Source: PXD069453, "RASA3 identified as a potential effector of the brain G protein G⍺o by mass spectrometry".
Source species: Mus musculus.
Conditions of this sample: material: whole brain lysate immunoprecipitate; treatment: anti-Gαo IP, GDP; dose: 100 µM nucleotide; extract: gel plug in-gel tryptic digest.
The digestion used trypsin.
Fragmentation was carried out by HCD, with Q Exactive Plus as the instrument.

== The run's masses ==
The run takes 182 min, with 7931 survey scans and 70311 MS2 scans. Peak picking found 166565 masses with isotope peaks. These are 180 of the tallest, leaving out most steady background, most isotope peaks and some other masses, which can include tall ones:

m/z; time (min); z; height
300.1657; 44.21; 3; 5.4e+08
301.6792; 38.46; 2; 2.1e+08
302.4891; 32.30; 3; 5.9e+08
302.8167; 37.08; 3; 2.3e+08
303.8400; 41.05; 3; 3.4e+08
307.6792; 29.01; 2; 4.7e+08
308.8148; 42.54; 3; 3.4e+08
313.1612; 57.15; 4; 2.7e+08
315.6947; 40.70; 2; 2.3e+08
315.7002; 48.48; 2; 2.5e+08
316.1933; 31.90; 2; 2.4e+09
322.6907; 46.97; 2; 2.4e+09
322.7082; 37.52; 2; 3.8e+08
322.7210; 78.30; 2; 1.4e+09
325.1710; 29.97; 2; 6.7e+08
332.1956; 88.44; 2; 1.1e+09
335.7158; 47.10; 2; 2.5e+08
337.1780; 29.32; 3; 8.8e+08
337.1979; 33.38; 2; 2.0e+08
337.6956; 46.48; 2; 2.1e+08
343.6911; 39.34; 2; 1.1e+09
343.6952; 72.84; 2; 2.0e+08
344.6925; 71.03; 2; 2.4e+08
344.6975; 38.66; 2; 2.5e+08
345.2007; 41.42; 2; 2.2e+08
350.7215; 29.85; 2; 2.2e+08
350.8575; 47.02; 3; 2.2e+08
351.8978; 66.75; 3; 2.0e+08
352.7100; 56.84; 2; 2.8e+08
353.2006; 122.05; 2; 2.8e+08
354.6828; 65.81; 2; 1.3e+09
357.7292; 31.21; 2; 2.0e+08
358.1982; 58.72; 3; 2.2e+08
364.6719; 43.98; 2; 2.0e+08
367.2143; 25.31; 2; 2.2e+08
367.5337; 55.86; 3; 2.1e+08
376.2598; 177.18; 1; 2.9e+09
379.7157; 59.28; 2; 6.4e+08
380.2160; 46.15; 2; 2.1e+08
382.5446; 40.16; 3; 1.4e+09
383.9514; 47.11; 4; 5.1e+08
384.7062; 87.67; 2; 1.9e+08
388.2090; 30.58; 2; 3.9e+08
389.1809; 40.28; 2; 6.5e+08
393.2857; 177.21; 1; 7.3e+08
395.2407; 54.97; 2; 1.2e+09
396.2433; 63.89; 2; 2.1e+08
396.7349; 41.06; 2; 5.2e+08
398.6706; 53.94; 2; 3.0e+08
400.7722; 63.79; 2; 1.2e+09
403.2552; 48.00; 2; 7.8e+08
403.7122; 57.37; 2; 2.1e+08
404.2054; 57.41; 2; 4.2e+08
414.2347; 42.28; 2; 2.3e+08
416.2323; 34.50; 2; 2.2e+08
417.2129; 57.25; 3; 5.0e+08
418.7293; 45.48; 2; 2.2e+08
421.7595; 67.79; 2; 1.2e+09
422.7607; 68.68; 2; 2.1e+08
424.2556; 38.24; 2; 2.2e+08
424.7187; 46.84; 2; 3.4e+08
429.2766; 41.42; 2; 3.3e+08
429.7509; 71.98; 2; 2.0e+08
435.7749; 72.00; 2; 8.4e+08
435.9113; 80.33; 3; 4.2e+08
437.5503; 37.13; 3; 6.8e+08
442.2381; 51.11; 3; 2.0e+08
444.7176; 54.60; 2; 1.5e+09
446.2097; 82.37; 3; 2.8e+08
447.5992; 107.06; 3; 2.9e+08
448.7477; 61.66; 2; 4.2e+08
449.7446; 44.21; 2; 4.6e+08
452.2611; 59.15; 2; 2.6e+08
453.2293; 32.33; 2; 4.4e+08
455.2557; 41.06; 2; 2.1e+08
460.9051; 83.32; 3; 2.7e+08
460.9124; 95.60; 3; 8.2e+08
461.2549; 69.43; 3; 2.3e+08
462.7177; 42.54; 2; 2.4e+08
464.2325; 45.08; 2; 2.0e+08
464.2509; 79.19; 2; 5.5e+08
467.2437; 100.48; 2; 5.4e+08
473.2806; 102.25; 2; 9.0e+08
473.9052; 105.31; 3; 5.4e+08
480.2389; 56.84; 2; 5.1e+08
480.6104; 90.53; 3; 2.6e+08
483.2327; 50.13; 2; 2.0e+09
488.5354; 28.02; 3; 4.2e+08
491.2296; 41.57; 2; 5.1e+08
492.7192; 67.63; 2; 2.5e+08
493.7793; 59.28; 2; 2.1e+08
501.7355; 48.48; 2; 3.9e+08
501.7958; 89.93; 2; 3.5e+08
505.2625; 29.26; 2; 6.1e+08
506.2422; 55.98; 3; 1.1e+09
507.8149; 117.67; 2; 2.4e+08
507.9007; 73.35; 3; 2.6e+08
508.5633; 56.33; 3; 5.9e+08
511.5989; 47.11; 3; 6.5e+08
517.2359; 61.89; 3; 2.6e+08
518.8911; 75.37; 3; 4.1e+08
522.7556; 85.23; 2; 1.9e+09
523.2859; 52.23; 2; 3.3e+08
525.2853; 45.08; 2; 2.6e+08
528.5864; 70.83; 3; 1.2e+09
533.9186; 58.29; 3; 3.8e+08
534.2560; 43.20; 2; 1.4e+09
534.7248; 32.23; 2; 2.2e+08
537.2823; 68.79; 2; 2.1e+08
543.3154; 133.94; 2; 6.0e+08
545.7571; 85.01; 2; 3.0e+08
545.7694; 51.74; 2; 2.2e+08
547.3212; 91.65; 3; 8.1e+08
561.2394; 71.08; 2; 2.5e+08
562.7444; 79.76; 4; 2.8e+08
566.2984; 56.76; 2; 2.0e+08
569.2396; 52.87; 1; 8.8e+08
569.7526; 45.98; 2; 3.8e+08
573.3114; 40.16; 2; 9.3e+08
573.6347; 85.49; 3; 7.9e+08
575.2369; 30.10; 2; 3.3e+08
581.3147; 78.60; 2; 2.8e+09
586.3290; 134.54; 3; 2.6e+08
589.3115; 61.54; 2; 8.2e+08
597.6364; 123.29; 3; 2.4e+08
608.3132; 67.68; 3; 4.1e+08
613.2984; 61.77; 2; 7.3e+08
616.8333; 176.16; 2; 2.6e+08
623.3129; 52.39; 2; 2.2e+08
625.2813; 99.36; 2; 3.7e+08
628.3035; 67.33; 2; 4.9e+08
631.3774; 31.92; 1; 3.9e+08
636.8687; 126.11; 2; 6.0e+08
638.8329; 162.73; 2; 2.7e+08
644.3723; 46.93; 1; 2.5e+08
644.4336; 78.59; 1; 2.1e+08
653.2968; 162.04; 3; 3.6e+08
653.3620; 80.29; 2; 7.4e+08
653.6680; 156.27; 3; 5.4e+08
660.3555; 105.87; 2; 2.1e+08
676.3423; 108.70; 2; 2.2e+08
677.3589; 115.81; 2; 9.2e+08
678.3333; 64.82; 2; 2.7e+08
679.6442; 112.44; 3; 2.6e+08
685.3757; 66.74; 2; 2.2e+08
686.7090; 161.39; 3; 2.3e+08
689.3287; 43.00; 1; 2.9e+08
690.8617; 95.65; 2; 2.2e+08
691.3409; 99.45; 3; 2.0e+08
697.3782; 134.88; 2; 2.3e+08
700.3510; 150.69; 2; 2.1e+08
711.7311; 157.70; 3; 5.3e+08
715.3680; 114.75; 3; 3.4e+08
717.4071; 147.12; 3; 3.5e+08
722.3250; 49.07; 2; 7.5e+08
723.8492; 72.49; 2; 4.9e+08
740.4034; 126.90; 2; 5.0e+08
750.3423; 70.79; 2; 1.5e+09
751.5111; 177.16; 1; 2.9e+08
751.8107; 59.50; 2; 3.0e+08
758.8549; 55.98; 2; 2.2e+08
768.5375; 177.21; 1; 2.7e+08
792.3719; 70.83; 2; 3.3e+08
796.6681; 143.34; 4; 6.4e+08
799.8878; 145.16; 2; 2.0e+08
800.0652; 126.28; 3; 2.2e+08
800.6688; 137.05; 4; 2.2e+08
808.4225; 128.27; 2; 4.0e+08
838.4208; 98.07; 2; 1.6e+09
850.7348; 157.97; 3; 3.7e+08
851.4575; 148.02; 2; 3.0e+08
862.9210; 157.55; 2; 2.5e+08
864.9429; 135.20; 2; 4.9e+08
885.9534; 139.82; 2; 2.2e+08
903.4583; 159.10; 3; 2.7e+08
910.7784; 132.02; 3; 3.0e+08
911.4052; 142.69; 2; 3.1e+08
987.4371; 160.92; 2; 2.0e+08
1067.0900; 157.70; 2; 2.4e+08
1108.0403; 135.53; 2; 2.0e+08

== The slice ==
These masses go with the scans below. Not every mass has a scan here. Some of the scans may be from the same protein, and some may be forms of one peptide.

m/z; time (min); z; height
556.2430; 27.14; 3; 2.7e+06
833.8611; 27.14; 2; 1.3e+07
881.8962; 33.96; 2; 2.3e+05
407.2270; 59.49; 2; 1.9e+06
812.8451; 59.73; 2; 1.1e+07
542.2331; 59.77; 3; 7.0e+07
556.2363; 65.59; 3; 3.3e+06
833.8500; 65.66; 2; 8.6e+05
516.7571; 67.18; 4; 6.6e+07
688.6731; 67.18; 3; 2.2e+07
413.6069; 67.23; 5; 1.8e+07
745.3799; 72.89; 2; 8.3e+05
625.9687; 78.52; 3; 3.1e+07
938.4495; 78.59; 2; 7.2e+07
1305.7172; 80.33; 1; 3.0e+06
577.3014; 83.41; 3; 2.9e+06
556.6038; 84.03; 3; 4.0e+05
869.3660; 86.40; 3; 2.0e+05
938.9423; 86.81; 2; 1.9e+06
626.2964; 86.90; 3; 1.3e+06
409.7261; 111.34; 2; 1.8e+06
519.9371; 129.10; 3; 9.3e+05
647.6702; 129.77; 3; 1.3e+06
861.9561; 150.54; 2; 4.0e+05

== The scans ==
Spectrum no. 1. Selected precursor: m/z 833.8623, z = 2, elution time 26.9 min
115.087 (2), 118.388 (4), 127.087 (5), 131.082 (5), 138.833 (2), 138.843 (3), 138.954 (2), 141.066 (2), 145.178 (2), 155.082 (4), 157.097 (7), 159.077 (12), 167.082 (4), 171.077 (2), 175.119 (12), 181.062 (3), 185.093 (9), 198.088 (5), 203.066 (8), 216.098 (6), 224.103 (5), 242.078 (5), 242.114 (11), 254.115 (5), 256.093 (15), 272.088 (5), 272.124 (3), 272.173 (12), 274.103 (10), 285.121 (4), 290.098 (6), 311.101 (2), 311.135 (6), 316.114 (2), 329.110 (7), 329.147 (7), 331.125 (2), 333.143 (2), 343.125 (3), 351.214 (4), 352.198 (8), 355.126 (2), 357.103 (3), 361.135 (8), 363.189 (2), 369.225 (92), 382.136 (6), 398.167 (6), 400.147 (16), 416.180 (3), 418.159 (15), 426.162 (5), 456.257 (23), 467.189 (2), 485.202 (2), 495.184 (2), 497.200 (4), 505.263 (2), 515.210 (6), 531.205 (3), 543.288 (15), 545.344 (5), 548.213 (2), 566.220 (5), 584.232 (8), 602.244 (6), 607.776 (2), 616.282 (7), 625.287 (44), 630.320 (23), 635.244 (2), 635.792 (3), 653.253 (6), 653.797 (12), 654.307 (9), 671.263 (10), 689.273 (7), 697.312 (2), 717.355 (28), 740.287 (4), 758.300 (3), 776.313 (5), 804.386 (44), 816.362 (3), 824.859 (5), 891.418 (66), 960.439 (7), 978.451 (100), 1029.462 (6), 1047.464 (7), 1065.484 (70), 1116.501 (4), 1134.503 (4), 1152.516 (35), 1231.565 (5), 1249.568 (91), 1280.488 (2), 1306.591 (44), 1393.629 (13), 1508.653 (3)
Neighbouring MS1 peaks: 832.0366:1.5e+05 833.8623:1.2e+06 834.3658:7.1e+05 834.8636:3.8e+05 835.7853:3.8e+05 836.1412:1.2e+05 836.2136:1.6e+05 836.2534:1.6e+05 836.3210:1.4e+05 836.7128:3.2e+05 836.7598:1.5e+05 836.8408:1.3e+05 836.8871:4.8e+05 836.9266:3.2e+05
What it could be: {"ASDSGPSSSSSSSSSPPR": "secure, 99%"}
Peak annotations: 175.12 y1; 272.17 y2; 369.23 y3; 456.26 y4; 543.29 y5; 630.32 y6; 717.36 y7; 804.39 y8; 891.42 y9; 978.45 y10; 1065.48 y11; 1152.52 y12; 1249.57 y13; 625.29 y13^2; 1306.59 y14; 653.80 y14^2; 1393.63 y15; 697.31 y15^2; 1508.65 y16; 159.08 b2; 274.10 b3; 361.14 b4; 418.16 b5; 515.21 b6; 602.24 b7; 689.27 b8; 776.31 b9; 351.21 y3-H2O; 352.20 y3-NH3; 960.44 y10-H2O; 1047.46 y11-H2O; 1134.50 y12-H2O; 1231.57 y13-H2O; 616.28 y13-H2O^2; 141.07 b2-H2O; 256.09 b3-H2O; 343.13 b4-H2O; 400.15 b5-H2O; 497.20 b6-H2O; 584.23 b7-H2O; 671.26 b8-H2O; 758.30 b9-H2O; 1280.49 b15-H2O; 131.08 a2; 333.14 a4; 824.86 precursor-H2O^2; 127.09 GP-CO internal; 155.08 GP internal; 157.10 PS-CO internal; 167.08 PS-H2O internal; 185.09 PS internal; 203.07 SD internal; 224.10 SGP-H2O internal; 242.11 SGP internal; 254.12 PSS-H2O internal; 272.09 SDS-H2O internal; 272.12 PSS internal; 290.10 SDS internal; 329.15 SGPS internal

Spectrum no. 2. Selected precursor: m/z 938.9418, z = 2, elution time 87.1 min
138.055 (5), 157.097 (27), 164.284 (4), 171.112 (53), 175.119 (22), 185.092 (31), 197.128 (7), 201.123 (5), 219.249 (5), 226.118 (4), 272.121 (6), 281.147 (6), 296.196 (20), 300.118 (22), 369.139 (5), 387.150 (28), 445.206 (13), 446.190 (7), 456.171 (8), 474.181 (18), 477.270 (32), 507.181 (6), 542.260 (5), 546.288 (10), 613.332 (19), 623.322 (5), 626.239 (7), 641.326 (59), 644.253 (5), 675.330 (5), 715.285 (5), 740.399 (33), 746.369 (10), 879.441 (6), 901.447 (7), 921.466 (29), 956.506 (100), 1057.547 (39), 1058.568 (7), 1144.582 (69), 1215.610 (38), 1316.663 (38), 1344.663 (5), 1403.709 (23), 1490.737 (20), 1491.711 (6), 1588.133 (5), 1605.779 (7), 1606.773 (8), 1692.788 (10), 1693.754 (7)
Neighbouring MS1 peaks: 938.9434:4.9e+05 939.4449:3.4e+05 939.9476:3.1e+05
What it could be: {"SPSDSSTASTPIAEQ(deam)IER": "probable, 95%"}
Peak annotations: 175.12 y1; 546.29 y4; 675.33 y5; 746.37 y6; 956.51 y8; 1057.55 y9; 1144.58 y10; 1215.61 y11; 1316.66 y12; 1403.71 y13; 1490.74 y14; 1605.78 y15; 1692.79 y16; 185.09 b2; 272.12 b3; 387.15 b4; 474.18 b5; 369.14 b4-H2O; 456.17 b5-H2O; 644.25 b7-H2O; 715.29 b8-H2O; 157.10 a2; 446.19 a5; 300.12 PSD internal; 1606.77 y15 M+1

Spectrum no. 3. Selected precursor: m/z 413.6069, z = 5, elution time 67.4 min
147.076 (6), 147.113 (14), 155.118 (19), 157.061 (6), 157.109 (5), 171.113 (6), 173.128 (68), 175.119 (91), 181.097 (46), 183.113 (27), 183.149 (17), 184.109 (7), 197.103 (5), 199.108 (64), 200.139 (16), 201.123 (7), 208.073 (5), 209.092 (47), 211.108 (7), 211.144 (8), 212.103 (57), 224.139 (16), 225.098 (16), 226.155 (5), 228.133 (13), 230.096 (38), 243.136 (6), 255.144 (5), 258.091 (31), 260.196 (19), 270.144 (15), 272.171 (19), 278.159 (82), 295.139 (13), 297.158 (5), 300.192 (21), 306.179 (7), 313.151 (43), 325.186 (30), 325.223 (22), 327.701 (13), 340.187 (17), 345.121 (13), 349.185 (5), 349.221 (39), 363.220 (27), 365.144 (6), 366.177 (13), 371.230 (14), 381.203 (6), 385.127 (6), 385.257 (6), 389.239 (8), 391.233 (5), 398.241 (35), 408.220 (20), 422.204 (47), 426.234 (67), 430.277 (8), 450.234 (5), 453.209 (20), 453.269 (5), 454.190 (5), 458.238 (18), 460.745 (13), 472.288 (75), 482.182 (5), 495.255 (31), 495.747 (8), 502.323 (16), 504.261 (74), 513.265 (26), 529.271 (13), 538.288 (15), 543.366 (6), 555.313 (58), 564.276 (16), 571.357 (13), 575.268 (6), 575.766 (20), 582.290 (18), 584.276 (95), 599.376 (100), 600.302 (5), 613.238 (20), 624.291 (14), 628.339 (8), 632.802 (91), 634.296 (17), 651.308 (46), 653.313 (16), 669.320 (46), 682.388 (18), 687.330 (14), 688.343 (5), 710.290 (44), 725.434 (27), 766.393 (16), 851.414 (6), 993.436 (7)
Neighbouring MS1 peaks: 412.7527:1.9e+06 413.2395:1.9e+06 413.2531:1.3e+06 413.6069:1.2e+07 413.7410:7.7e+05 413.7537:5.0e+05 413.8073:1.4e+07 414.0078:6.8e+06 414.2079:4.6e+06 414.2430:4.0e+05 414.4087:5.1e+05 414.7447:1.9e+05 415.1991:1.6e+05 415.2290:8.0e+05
What it could be: {"TPNLSSSLPC(cam)SHLDSHRR": "probable, 90%", "PTNLSSSLPC(cam)SHLDSHRR": "outside chance, 10%"}
These differ by one swap of neighbours.
Peak annotations, taking the likeliest candidate: 175.12 y1; 555.31 y4; 278.16 y4^2; 460.75 y7^2; 504.26 y8^2; 584.28 y9^2; 632.80 y10^2; 422.20 y10^3; 199.11 b2; 313.15 b3; 426.23 b4; 513.27 b5; 600.30 b6; 687.33 b7; 157.11 y1-H2O; 538.29 y4-NH3; 653.31 y5-NH3; 766.39 y6-NH3; 495.75 y8-NH3^2; 575.27 y9-H2O^2; 575.77 y9-NH3^2; 624.29 y10-NH3^2; 181.10 b2-H2O; 295.14 b3-H2O; 408.22 b4-H2O; 495.26 b5-H2O; 582.29 b6-H2O; 669.32 b7-H2O; 171.11 a2; 398.24 a4; 173.13 LS-CO internal; 183.11 LS-H2O internal; 183.15 LP-CO internal; 184.11 PN-CO internal; 197.10 SH-CO internal; 200.14 NL-CO internal; 201.12 LS internal; 211.14 LP internal; 212.10 PN internal; 225.10 SH internal; 228.13 NL internal; 230.10 PC(cam)-CO internal; 258.09 PC(cam) internal; 325.19 PNL internal; 345.12 PC(cam)S internal; 366.18 HLD internal; 381.20 SHR internal; 385.13 C(cam)SH internal; 453.21 SHLD internal; 482.18 PC(cam)SH internal; 710.29 PC(cam)SHLD internal

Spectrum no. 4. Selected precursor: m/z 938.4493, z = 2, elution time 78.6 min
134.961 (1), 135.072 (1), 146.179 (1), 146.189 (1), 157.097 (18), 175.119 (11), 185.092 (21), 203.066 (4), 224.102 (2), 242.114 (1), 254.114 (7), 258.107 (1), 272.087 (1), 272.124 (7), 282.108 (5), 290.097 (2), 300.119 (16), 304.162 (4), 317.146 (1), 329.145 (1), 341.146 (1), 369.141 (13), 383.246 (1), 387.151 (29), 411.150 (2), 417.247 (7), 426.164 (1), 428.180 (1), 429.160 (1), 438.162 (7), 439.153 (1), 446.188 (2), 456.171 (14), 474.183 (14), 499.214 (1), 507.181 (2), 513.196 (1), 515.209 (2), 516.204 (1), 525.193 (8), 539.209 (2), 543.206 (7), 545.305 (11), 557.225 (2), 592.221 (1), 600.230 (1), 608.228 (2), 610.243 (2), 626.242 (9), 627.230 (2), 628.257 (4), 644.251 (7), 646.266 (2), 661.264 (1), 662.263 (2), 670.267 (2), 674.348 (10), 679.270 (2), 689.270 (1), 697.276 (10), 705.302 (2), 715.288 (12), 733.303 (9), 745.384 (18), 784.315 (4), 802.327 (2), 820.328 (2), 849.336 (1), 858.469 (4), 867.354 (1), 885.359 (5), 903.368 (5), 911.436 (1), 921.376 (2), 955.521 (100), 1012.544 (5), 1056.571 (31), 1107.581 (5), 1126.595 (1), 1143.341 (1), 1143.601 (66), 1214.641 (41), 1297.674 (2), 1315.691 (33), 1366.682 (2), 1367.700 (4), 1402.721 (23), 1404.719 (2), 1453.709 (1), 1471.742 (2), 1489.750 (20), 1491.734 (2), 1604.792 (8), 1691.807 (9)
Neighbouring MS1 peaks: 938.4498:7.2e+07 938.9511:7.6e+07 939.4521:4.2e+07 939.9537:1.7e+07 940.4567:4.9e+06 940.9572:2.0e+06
Compared with scan 2, this peptide measures about 0.98 Da lighter. Shared peaks include scan 2's b2, b3, b4, b5 and y1. Moved by the same mass: that scan's y4 to 545.31, y5 to 674.35, y6 to 745.38, y8 to 955.52, y9 to 1056.57.
What it could be: {"SPSDSSTASTPIAEQIER": "secure, 99%"}
Peak annotations: 175.12 y1; 304.16 y2; 417.25 y3; 545.31 y4; 674.35 y5; 745.38 y6; 858.47 y7; 955.52 y8; 1056.57 y9; 1143.60 y10; 1214.64 y11; 1315.69 y12; 1402.72 y13; 1489.75 y14; 1604.79 y15; 1691.81 y16; 185.09 b2; 272.12 b3; 387.15 b4; 474.18 b5; 662.26 b7; 733.30 b8; 820.33 b9; 921.38 b10; 1297.67 y12-H2O; 1471.74 y14-H2O; 254.11 b3-H2O; 369.14 b4-H2O; 456.17 b5-H2O; 543.21 b6-H2O; 644.25 b7-H2O; 715.29 b8-H2O; 802.33 b9-H2O; 903.37 b10-H2O; 157.10 a2; 446.19 a5; 705.30 a8; 203.07 SD internal; 258.11 EQ internal; 272.09 SDS-H2O internal; 282.11 PSD-H2O internal; 290.10 SDS internal; 300.12 PSD internal; 329.15 AEQ internal

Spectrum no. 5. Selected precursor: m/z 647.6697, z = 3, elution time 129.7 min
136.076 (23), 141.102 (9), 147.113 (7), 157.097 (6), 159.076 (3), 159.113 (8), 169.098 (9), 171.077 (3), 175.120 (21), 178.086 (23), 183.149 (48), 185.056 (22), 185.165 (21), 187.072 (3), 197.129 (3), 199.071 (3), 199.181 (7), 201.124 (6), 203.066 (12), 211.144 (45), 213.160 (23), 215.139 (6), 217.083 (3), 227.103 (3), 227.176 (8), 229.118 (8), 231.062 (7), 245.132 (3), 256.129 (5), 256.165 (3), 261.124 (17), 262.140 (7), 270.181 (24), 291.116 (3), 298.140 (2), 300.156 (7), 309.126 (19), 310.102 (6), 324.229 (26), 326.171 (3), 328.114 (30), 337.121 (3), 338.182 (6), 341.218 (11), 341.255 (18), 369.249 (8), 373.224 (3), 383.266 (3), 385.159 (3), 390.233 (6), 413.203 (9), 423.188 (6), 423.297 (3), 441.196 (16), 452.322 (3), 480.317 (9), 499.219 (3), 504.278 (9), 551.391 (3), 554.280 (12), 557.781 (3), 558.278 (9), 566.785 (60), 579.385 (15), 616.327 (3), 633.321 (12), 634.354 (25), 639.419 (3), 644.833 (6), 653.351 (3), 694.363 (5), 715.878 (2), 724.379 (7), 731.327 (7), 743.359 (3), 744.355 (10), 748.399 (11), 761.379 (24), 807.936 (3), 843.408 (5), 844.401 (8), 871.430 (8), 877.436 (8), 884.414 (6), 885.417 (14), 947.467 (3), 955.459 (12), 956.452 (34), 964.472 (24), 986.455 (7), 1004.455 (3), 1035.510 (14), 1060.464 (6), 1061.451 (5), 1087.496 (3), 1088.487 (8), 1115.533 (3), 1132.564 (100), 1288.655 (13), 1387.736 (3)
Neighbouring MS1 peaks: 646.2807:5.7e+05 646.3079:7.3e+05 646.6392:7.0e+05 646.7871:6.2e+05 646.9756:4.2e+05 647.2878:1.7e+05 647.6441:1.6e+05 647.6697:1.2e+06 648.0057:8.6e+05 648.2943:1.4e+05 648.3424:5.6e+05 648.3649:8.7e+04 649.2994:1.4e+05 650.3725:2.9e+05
What it could be: {"N(deam)DPLLVGVPASENPFKDK": "secure, 98%"}
Peak annotations: 147.11 y1; 262.14 y2; 390.23 y3; 634.35 y5; 748.40 y6; 877.44 y7; 964.47 y8; 1035.51 y9; 1132.56 y10; 566.79 y10^2; 616.33 y11^2; 1288.66 y12; 644.83 y12^2; 1387.74 y13; 694.36 y13^2; 231.06 b2; 328.11 b3; 441.20 b4; 554.28 b5; 653.35 b6; 1115.53 y10-NH3; 557.78 y10-H2O^2; 558.28 y10-NH3^2; 310.10 b3-H2O; 423.19 b4-H2O; 203.07 a2; 413.20 a4; 256.13 PAS internal; 256.17 VGV internal; 270.18 LVG internal; 324.23 PLL internal; 326.17 DPL internal; 369.25 LVGV internal; 373.22 PFK internal; 383.27 LLVG internal; 423.30 PLLV internal; 480.32 PLLVG internal; 499.22 PASEN internal; 579.39 PLLVGV internal

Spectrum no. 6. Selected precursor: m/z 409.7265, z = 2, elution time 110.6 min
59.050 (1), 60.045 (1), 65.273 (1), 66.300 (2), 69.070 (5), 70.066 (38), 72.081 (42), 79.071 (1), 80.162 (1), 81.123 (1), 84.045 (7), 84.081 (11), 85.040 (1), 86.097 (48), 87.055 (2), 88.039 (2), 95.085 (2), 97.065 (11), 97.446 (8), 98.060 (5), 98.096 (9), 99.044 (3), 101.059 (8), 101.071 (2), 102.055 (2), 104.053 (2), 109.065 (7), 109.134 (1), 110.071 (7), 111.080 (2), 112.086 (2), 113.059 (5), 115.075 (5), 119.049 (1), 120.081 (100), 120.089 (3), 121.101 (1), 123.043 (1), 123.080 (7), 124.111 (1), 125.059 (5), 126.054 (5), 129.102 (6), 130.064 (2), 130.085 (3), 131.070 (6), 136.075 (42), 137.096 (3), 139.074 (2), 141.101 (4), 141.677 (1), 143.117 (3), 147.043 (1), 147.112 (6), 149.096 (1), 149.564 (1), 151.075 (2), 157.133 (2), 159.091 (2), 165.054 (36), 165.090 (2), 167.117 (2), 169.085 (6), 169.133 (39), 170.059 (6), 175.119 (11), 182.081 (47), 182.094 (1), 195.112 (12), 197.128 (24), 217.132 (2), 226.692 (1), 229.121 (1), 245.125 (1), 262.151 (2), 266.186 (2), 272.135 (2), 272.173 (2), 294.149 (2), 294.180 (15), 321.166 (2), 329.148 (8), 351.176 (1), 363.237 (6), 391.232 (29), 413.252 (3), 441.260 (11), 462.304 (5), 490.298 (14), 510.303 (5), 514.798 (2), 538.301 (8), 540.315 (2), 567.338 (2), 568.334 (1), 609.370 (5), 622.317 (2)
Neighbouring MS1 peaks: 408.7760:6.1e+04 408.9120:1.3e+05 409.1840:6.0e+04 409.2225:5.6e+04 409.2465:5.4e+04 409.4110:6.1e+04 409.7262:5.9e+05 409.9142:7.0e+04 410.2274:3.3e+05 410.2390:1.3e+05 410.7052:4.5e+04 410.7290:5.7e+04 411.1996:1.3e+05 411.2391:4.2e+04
What it could be: {"VPPPVFY": "probable, 85%"}
Peak annotations: 182.08 y1; 329.15 y2; 622.32 y5; 197.13 b2; 294.18 b3; 391.23 b4; 490.30 b5; 169.13 a2; 266.19 a3; 363.24 a4; 462.30 a5; 167.12 PP-CO internal; 195.11 PP internal; 538.30 PPPVF internal; 70.07 immonium P; 72.08 immonium V; 120.08 immonium F; 136.08 immonium Y

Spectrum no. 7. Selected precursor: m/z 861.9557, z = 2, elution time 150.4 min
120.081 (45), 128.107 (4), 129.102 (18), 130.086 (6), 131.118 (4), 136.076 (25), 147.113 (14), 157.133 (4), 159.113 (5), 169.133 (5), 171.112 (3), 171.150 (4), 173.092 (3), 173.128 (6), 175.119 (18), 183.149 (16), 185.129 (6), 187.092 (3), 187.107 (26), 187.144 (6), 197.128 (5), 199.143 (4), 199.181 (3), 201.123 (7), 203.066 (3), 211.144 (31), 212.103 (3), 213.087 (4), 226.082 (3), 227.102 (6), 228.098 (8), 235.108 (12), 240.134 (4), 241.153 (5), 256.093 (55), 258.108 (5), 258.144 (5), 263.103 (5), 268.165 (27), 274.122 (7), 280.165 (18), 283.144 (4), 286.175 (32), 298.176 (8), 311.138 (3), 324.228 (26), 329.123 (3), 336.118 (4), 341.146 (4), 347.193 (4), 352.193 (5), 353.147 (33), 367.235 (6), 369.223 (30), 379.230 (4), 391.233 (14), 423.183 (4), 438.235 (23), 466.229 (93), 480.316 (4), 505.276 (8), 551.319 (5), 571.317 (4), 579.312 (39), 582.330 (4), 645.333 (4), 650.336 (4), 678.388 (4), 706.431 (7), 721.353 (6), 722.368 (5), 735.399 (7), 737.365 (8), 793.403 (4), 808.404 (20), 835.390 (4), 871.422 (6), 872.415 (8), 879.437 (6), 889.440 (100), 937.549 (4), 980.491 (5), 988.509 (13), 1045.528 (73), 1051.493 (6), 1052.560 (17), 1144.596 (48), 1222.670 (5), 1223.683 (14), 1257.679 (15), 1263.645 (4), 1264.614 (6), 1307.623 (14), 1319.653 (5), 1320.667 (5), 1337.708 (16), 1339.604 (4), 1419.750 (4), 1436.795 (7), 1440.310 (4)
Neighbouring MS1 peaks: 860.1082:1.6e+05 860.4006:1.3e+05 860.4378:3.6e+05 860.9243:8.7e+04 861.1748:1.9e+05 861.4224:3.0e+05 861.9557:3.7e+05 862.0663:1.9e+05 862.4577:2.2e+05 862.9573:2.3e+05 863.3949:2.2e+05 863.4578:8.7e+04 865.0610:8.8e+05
What it could be: {"(+26)-NDPLLVGVPASENPFK": "probable, 90%"}
Peak annotations: 147.11 y1; 391.23 y3; 505.28 y4; 721.35 y6; 889.44 y8; 988.51 y9; 1045.53 y10; 1144.60 y11; 1257.68 y12; 256.09 b2; 353.15 b3; 466.23 b4; 579.31 b5; 678.39 b6; 735.40 b7; 129.10 y1-H2O; 130.09 y1-NH3; 871.42 y8-H2O; 872.42 y8-NH3; 336.12 b3-NH3; 228.10 a2; 438.24 a4; 551.32 a5; 169.13 VP-CO internal; 183.15 PL-CO internal; 197.13 VP internal; 211.14 PL internal; 212.10 NP internal; 213.09 DP internal; 268.17 VPA internal; 324.23 PLL internal; 341.15 ENP internal; 480.32 PLLVG internal; 120.08 immonium F

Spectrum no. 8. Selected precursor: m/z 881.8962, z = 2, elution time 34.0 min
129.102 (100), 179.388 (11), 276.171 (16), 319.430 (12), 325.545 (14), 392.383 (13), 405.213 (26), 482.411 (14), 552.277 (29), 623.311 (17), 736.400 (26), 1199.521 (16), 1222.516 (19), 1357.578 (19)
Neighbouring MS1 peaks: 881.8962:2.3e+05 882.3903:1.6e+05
What it could be: {"FKEASTM(ox)TC(cam)QAESGAK picked at isotope +1": "uncertain, 60%"}
Peak annotations: 1199.52 y11; 1357.58 y13; 276.17 b2; 405.21 b3; 129.10 y1-H2O

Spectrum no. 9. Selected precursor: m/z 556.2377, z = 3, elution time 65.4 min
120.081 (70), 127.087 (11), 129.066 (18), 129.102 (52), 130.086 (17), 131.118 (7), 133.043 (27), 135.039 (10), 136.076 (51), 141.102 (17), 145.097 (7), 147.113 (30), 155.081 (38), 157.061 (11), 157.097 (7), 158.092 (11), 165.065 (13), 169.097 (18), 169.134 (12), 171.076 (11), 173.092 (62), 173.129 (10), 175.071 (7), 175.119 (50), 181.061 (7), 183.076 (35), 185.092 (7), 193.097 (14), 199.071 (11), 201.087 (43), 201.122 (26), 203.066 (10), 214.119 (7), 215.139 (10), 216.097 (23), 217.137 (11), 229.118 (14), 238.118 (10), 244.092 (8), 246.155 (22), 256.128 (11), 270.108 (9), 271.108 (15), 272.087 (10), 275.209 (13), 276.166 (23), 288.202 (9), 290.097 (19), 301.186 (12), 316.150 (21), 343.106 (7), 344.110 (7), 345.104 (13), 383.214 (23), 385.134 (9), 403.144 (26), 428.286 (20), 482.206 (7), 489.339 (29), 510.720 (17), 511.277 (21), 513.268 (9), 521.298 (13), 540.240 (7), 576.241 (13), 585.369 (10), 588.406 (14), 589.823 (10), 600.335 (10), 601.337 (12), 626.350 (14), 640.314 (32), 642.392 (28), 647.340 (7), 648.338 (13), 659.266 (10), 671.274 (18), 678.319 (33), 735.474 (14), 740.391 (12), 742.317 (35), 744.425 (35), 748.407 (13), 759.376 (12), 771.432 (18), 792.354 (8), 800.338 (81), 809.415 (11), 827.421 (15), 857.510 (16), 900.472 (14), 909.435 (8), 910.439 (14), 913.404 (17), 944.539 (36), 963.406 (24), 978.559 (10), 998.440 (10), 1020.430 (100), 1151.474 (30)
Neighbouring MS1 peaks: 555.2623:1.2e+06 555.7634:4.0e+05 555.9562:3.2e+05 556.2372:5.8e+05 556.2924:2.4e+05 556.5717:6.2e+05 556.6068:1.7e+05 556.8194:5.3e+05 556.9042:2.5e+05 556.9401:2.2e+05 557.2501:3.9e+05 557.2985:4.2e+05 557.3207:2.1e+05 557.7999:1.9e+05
What it could be: {"(ac)-ASSDLMGYC(cam)EQHAR": "probable, 85%"}
Peak annotations: 175.12 y1; 246.16 y2; 383.21 y3; 511.28 y4; 640.31 y5; 800.34 y6; 963.41 y7; 482.21 y7^2; 1020.43 y8; 510.72 y8^2; 1151.47 y9; 576.24 y9^2; 201.09 b2; 403.14 b4; 158.09 y1-NH3; 183.08 b2-H2O; 270.11 b3-H2O; 385.13 b4-H2O; 173.09 a2; 272.09 SSD-H2O internal; 290.10 SSD internal; 316.15 SDL internal; 133.04 immonium C(cam); 136.08 immonium Y

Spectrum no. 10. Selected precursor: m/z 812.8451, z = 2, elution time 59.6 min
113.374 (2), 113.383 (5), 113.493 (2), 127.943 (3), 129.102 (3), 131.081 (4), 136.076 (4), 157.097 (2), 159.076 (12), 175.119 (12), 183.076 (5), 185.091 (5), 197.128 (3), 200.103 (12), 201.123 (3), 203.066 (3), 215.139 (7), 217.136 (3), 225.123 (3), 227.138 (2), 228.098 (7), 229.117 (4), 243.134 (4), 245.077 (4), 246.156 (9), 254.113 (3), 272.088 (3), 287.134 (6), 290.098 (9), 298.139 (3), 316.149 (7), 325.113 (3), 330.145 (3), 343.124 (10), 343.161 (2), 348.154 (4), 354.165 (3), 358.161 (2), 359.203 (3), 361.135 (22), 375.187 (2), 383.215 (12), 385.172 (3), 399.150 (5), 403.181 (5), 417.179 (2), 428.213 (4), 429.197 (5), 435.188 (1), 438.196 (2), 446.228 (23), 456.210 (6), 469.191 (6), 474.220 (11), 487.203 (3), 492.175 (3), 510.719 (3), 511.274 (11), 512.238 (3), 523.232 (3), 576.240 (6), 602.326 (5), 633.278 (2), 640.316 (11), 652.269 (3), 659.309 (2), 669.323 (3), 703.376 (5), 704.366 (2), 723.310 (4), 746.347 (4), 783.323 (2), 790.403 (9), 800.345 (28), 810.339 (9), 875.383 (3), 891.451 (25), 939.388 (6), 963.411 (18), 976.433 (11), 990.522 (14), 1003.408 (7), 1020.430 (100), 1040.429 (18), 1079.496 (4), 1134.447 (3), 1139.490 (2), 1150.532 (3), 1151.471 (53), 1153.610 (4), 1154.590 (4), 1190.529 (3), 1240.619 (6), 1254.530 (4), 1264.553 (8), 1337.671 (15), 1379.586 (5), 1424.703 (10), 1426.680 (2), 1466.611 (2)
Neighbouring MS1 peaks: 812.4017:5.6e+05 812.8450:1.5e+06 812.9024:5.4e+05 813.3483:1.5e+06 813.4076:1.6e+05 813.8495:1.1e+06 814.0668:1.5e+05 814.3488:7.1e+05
Compared with scan 9, this peptide measures about 42.02 Da lighter. The peaks in common include that scan's y4, y5, y6, y7, y8, y8^2, y9 and y9^2. Moved by the same mass: that scan's b2 to 159.08, b4 to 361.14.
What it could be: {"ASSDLMGYC(cam)EQHAR": "secure, 99%"}
Peak annotations: 175.12 y1; 246.16 y2; 383.22 y3; 511.27 y4; 640.32 y5; 800.35 y6; 963.41 y7; 1020.43 y8; 510.72 y8^2; 1151.47 y9; 576.24 y9^2; 1264.55 y10; 1379.59 y11; 1466.61 y12; 159.08 b2; 361.14 b4; 474.22 b5; 783.32 y6-NH3; 1003.41 y8-NH3; 1134.45 y9-NH3; 228.10 b3-H2O; 343.12 b4-H2O; 456.21 b5-H2O; 131.08 a2; 201.12 DL-CO internal; 203.07 SD internal; 229.12 DL internal; 272.09 SSD-H2O internal; 290.10 SSD internal; 298.14 SDL-H2O internal; 316.15 SDL internal; 403.18 SSDL internal; 417.18 DLMG internal; 136.08 immonium Y
Probably co-isolated: ELEDVTESAESM(ox)NR/2 at m/z 813.35, with 243.13 b2; 487.20 b4; 523.23 y4; 652.27 y5; 723.31 y6; 810.34 y7; 939.39 y8; 1040.43 y9; 1254.53 y11

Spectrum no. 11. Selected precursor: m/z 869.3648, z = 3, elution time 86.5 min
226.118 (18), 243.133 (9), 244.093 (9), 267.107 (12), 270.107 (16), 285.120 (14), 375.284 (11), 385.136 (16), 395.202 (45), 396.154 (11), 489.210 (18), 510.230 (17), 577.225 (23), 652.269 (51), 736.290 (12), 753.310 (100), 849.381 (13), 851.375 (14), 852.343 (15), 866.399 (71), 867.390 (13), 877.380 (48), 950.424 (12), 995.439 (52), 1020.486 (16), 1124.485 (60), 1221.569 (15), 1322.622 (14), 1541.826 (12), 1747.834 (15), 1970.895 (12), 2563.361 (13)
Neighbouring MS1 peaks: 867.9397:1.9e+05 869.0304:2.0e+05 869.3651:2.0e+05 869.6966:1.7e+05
What it could be: unidentified

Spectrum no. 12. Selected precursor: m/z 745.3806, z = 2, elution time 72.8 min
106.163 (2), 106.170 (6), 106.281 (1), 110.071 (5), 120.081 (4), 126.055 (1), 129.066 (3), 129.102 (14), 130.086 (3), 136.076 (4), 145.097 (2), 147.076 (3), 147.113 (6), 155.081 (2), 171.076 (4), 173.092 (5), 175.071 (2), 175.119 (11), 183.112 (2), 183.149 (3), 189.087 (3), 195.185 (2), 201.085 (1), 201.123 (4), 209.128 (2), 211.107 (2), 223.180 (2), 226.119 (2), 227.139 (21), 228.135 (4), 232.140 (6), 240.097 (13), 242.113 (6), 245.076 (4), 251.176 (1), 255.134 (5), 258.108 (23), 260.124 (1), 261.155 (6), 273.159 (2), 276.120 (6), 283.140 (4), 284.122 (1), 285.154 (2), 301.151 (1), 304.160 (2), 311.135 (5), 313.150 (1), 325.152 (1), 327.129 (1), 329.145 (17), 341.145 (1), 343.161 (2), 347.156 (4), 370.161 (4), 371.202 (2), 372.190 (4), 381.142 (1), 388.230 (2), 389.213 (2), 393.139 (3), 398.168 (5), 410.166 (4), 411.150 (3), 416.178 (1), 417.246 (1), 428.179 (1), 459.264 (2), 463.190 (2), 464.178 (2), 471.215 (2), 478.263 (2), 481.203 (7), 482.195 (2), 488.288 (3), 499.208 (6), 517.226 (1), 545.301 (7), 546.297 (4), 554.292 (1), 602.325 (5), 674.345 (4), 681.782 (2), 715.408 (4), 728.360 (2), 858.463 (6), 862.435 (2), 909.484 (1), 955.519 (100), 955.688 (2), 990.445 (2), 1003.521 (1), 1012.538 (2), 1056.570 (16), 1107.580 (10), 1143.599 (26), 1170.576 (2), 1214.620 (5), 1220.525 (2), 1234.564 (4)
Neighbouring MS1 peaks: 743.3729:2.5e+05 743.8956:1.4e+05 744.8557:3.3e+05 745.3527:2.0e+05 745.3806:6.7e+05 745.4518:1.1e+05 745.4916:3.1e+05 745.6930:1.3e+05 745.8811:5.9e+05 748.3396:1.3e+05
Relative to scan 4, the neutral mass is about 386.14 Da lighter. The peaks in common include that scan's y3, y4, y5, y7, y8, y9, y10 and y11. Shifted by that mass: that scan's b7 to 276.12 (b3 here), b8 to 347.16 (b4 here).
What it could be: {"SSTASTPIAEQIER": "secure, 99%"}
Peak annotations: 175.12 y1; 304.16 y2; 417.25 y3; 545.30 y4; 674.35 y5; 858.46 y7; 955.52 y8; 478.26 y8^2; 1056.57 y9; 1143.60 y10; 1214.62 y11; 175.07 b2; 276.12 b3; 347.16 b4; 728.36 y6-NH3; 258.11 b3-H2O; 329.15 b4-H2O; 416.18 b5-H2O; 517.23 b6-H2O; 147.08 a2; 145.10 TA-CO internal; 155.08 TA-H2O internal; 171.08 ST-H2O internal; 173.09 TA internal; 189.09 ST internal; 201.09 AE internal; 242.11 STA-H2O internal; 260.12 STA internal

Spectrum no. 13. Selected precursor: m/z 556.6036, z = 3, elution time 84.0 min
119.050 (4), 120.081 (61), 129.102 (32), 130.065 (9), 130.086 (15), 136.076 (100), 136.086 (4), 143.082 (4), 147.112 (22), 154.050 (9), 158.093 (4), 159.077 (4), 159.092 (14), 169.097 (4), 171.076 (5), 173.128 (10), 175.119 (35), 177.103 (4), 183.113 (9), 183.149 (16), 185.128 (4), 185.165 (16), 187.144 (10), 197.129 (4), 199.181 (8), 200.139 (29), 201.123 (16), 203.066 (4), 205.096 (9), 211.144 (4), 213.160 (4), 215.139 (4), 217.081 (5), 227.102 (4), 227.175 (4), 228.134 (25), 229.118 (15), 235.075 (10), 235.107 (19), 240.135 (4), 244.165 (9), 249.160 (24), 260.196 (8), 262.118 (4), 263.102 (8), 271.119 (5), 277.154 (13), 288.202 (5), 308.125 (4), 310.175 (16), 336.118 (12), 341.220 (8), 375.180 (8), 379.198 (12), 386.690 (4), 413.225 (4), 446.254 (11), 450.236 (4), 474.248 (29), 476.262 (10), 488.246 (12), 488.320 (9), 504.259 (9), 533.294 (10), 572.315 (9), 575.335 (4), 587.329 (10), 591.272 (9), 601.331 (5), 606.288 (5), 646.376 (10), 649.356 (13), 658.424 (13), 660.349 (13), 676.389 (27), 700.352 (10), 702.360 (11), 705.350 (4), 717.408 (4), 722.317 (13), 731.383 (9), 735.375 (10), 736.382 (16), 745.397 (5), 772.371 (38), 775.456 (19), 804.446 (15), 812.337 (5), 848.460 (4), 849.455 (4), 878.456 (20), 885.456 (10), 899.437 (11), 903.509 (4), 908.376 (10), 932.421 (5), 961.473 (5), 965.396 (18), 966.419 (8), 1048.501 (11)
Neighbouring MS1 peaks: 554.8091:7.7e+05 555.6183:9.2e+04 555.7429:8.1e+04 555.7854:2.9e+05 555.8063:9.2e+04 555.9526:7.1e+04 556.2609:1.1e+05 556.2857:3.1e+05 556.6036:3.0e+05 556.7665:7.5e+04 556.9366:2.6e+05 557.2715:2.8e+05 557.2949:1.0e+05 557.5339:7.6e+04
What it could be: {"RSMVLDDDSPEIYK": "secure, 99%"}
Peak annotations: 147.11 y1; 310.18 y2; 649.36 y5; 736.38 y6; 375.18 b3; 474.25 b4; 587.33 b5; 702.36 b6; 932.42 b8; 129.10 y1-H2O; 130.09 y1-NH3; 229.12 b4-NH3^2; 446.25 a4; 136.08 immonium Y

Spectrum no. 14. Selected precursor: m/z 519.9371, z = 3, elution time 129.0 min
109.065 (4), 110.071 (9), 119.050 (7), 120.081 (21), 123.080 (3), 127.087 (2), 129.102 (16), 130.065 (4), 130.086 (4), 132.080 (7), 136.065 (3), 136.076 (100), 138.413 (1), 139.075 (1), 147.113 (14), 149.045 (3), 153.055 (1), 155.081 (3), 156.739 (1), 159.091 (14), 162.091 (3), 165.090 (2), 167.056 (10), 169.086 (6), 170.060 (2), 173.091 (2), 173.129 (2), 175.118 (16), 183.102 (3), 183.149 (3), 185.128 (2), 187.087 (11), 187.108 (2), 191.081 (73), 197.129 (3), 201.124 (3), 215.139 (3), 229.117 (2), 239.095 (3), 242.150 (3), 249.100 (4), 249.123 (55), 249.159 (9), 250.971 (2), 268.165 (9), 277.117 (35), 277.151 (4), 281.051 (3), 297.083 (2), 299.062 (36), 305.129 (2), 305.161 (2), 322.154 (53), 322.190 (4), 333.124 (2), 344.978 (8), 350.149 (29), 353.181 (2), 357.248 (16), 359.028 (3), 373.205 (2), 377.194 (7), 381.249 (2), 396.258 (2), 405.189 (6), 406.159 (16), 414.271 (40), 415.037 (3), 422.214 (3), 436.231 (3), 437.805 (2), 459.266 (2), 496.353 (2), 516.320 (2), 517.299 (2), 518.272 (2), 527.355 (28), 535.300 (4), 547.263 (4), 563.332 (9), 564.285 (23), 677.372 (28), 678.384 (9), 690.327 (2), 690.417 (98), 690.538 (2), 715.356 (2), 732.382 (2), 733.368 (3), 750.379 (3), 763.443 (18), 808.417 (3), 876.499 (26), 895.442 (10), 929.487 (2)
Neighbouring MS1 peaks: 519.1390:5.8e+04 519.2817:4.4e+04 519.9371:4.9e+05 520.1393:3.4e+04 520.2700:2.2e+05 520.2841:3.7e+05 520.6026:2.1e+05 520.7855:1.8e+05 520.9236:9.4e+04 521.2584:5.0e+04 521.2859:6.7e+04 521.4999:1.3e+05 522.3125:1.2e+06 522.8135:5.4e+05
What it could be: {"QHGVLQSMLQNFR": "probable, 90%"}
Peak annotations: 175.12 y1; 322.19 y2; 436.23 y3; 564.29 y4; 677.37 y5; 808.42 y6; 895.44 y7; 422.21 b4; 535.30 b5; 750.38 b7; 305.16 y2-NH3; 547.26 y4-NH3; 249.10 b2-NH3; 405.19 b4-NH3; 518.27 b5-NH3; 732.38 b7-H2O; 733.37 b7-NH3; 110.07 immonium H; 120.08 immonium F

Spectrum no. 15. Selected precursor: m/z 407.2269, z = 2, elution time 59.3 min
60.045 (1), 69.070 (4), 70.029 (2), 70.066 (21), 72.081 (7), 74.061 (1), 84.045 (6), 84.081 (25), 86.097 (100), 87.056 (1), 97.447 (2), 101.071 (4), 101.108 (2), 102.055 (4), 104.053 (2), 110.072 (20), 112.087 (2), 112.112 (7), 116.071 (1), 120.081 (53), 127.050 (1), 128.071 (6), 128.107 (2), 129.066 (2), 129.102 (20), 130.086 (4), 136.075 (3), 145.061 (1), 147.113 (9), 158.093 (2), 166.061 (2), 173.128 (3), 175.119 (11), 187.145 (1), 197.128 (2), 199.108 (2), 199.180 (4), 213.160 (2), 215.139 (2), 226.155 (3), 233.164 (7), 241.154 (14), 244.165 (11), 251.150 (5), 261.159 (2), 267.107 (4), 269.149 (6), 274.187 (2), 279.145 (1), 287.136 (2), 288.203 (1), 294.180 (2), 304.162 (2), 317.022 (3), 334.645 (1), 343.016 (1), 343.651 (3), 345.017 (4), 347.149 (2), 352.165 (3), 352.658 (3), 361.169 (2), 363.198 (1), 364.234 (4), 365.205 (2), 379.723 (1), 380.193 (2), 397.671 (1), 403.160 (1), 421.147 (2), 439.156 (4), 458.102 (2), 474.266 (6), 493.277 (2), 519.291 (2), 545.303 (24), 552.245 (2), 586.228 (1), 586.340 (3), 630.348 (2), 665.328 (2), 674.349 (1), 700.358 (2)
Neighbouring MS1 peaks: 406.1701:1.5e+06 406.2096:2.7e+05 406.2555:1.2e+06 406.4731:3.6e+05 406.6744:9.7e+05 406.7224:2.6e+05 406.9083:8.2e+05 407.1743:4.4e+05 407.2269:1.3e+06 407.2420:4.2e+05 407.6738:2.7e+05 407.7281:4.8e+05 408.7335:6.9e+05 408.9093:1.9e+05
What it could be: {"(+26)-IEAGIER": "favoured, 70%"}
Peak annotations: 175.12 y1; 304.16 y2; 474.27 y4; 545.30 y5; 674.35 y6; 269.15 b2; 158.09 y1-NH3; 287.14 y2-NH3; 112.11 a1; 241.15 a2; 84.05 immonium E-H2O; 86.10 immonium L/I; 102.06 immonium E; 112.09 immonium R-NH3

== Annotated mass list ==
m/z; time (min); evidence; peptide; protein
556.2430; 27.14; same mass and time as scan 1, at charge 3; ASDSGPSSSSSSSSSPPR; Dbn1
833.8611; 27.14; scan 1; ASDSGPSSSSSSSSSPPR; Dbn1
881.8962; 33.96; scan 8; FKEASTM(ox)TC(cam)QAESGAK picked at isotope +1 (uncertain); Gprin3, if the peptide is right
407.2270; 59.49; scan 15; (+26)-IEAGIER (uncertain); Gng7, if the peptide is right
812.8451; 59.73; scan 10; ASSDLMGYC(cam)EQHAR; Gng7
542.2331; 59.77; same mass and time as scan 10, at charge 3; ASSDLMGYC(cam)EQHAR; Gng7
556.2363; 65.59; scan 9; (ac)-ASSDLMGYC(cam)EQHAR; Gng7
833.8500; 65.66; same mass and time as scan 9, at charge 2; (ac)-ASSDLMGYC(cam)EQHAR; Gng7
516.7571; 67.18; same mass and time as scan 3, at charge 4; TPNLSSSLPC(cam)SHLDSHRR; Dbn1
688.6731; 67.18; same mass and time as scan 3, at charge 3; TPNLSSSLPC(cam)SHLDSHRR; Dbn1
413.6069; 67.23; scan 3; TPNLSSSLPC(cam)SHLDSHRR; Dbn1
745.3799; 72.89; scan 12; SSTASTPIAEQIER; Dbn1
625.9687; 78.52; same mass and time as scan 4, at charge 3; SPSDSSTASTPIAEQIER; Dbn1
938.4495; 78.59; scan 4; SPSDSSTASTPIAEQIER; Dbn1
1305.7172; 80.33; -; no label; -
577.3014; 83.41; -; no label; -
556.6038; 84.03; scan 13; RSMVLDDDSPEIYK; Nexn
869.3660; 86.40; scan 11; no label; -
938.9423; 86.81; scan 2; SPSDSSTASTPIAEQ(deam)IER; Dbn1
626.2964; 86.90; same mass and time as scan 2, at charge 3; SPSDSSTASTPIAEQ(deam)IER; Dbn1
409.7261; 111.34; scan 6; VPPPVFY; Dbn1
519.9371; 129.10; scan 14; QHGVLQSMLQNFR; Gprin3
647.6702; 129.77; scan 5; N(deam)DPLLVGVPASENPFKDK; Gng7
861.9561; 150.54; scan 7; (+26)-NDPLLVGVPASENPFK; Gng7

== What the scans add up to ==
- Scans 1, 2, 3, 4, 6 and 12: 5 peptides of Drebrin (Dbn1, Q9QXS6). These scans cover residues 330-347, 358-375, 385-402 and 673-679 of its 706 residues.
- Scans 5, 7, 9 and 10: 3 peptides of Guanine nucleotide-binding protein G(I)/G(S)/G(O) subunit gamma-7 (Gng7, Q61016). These scans cover residues 31-62 of its 68 residues. Scan 15 may belong here too.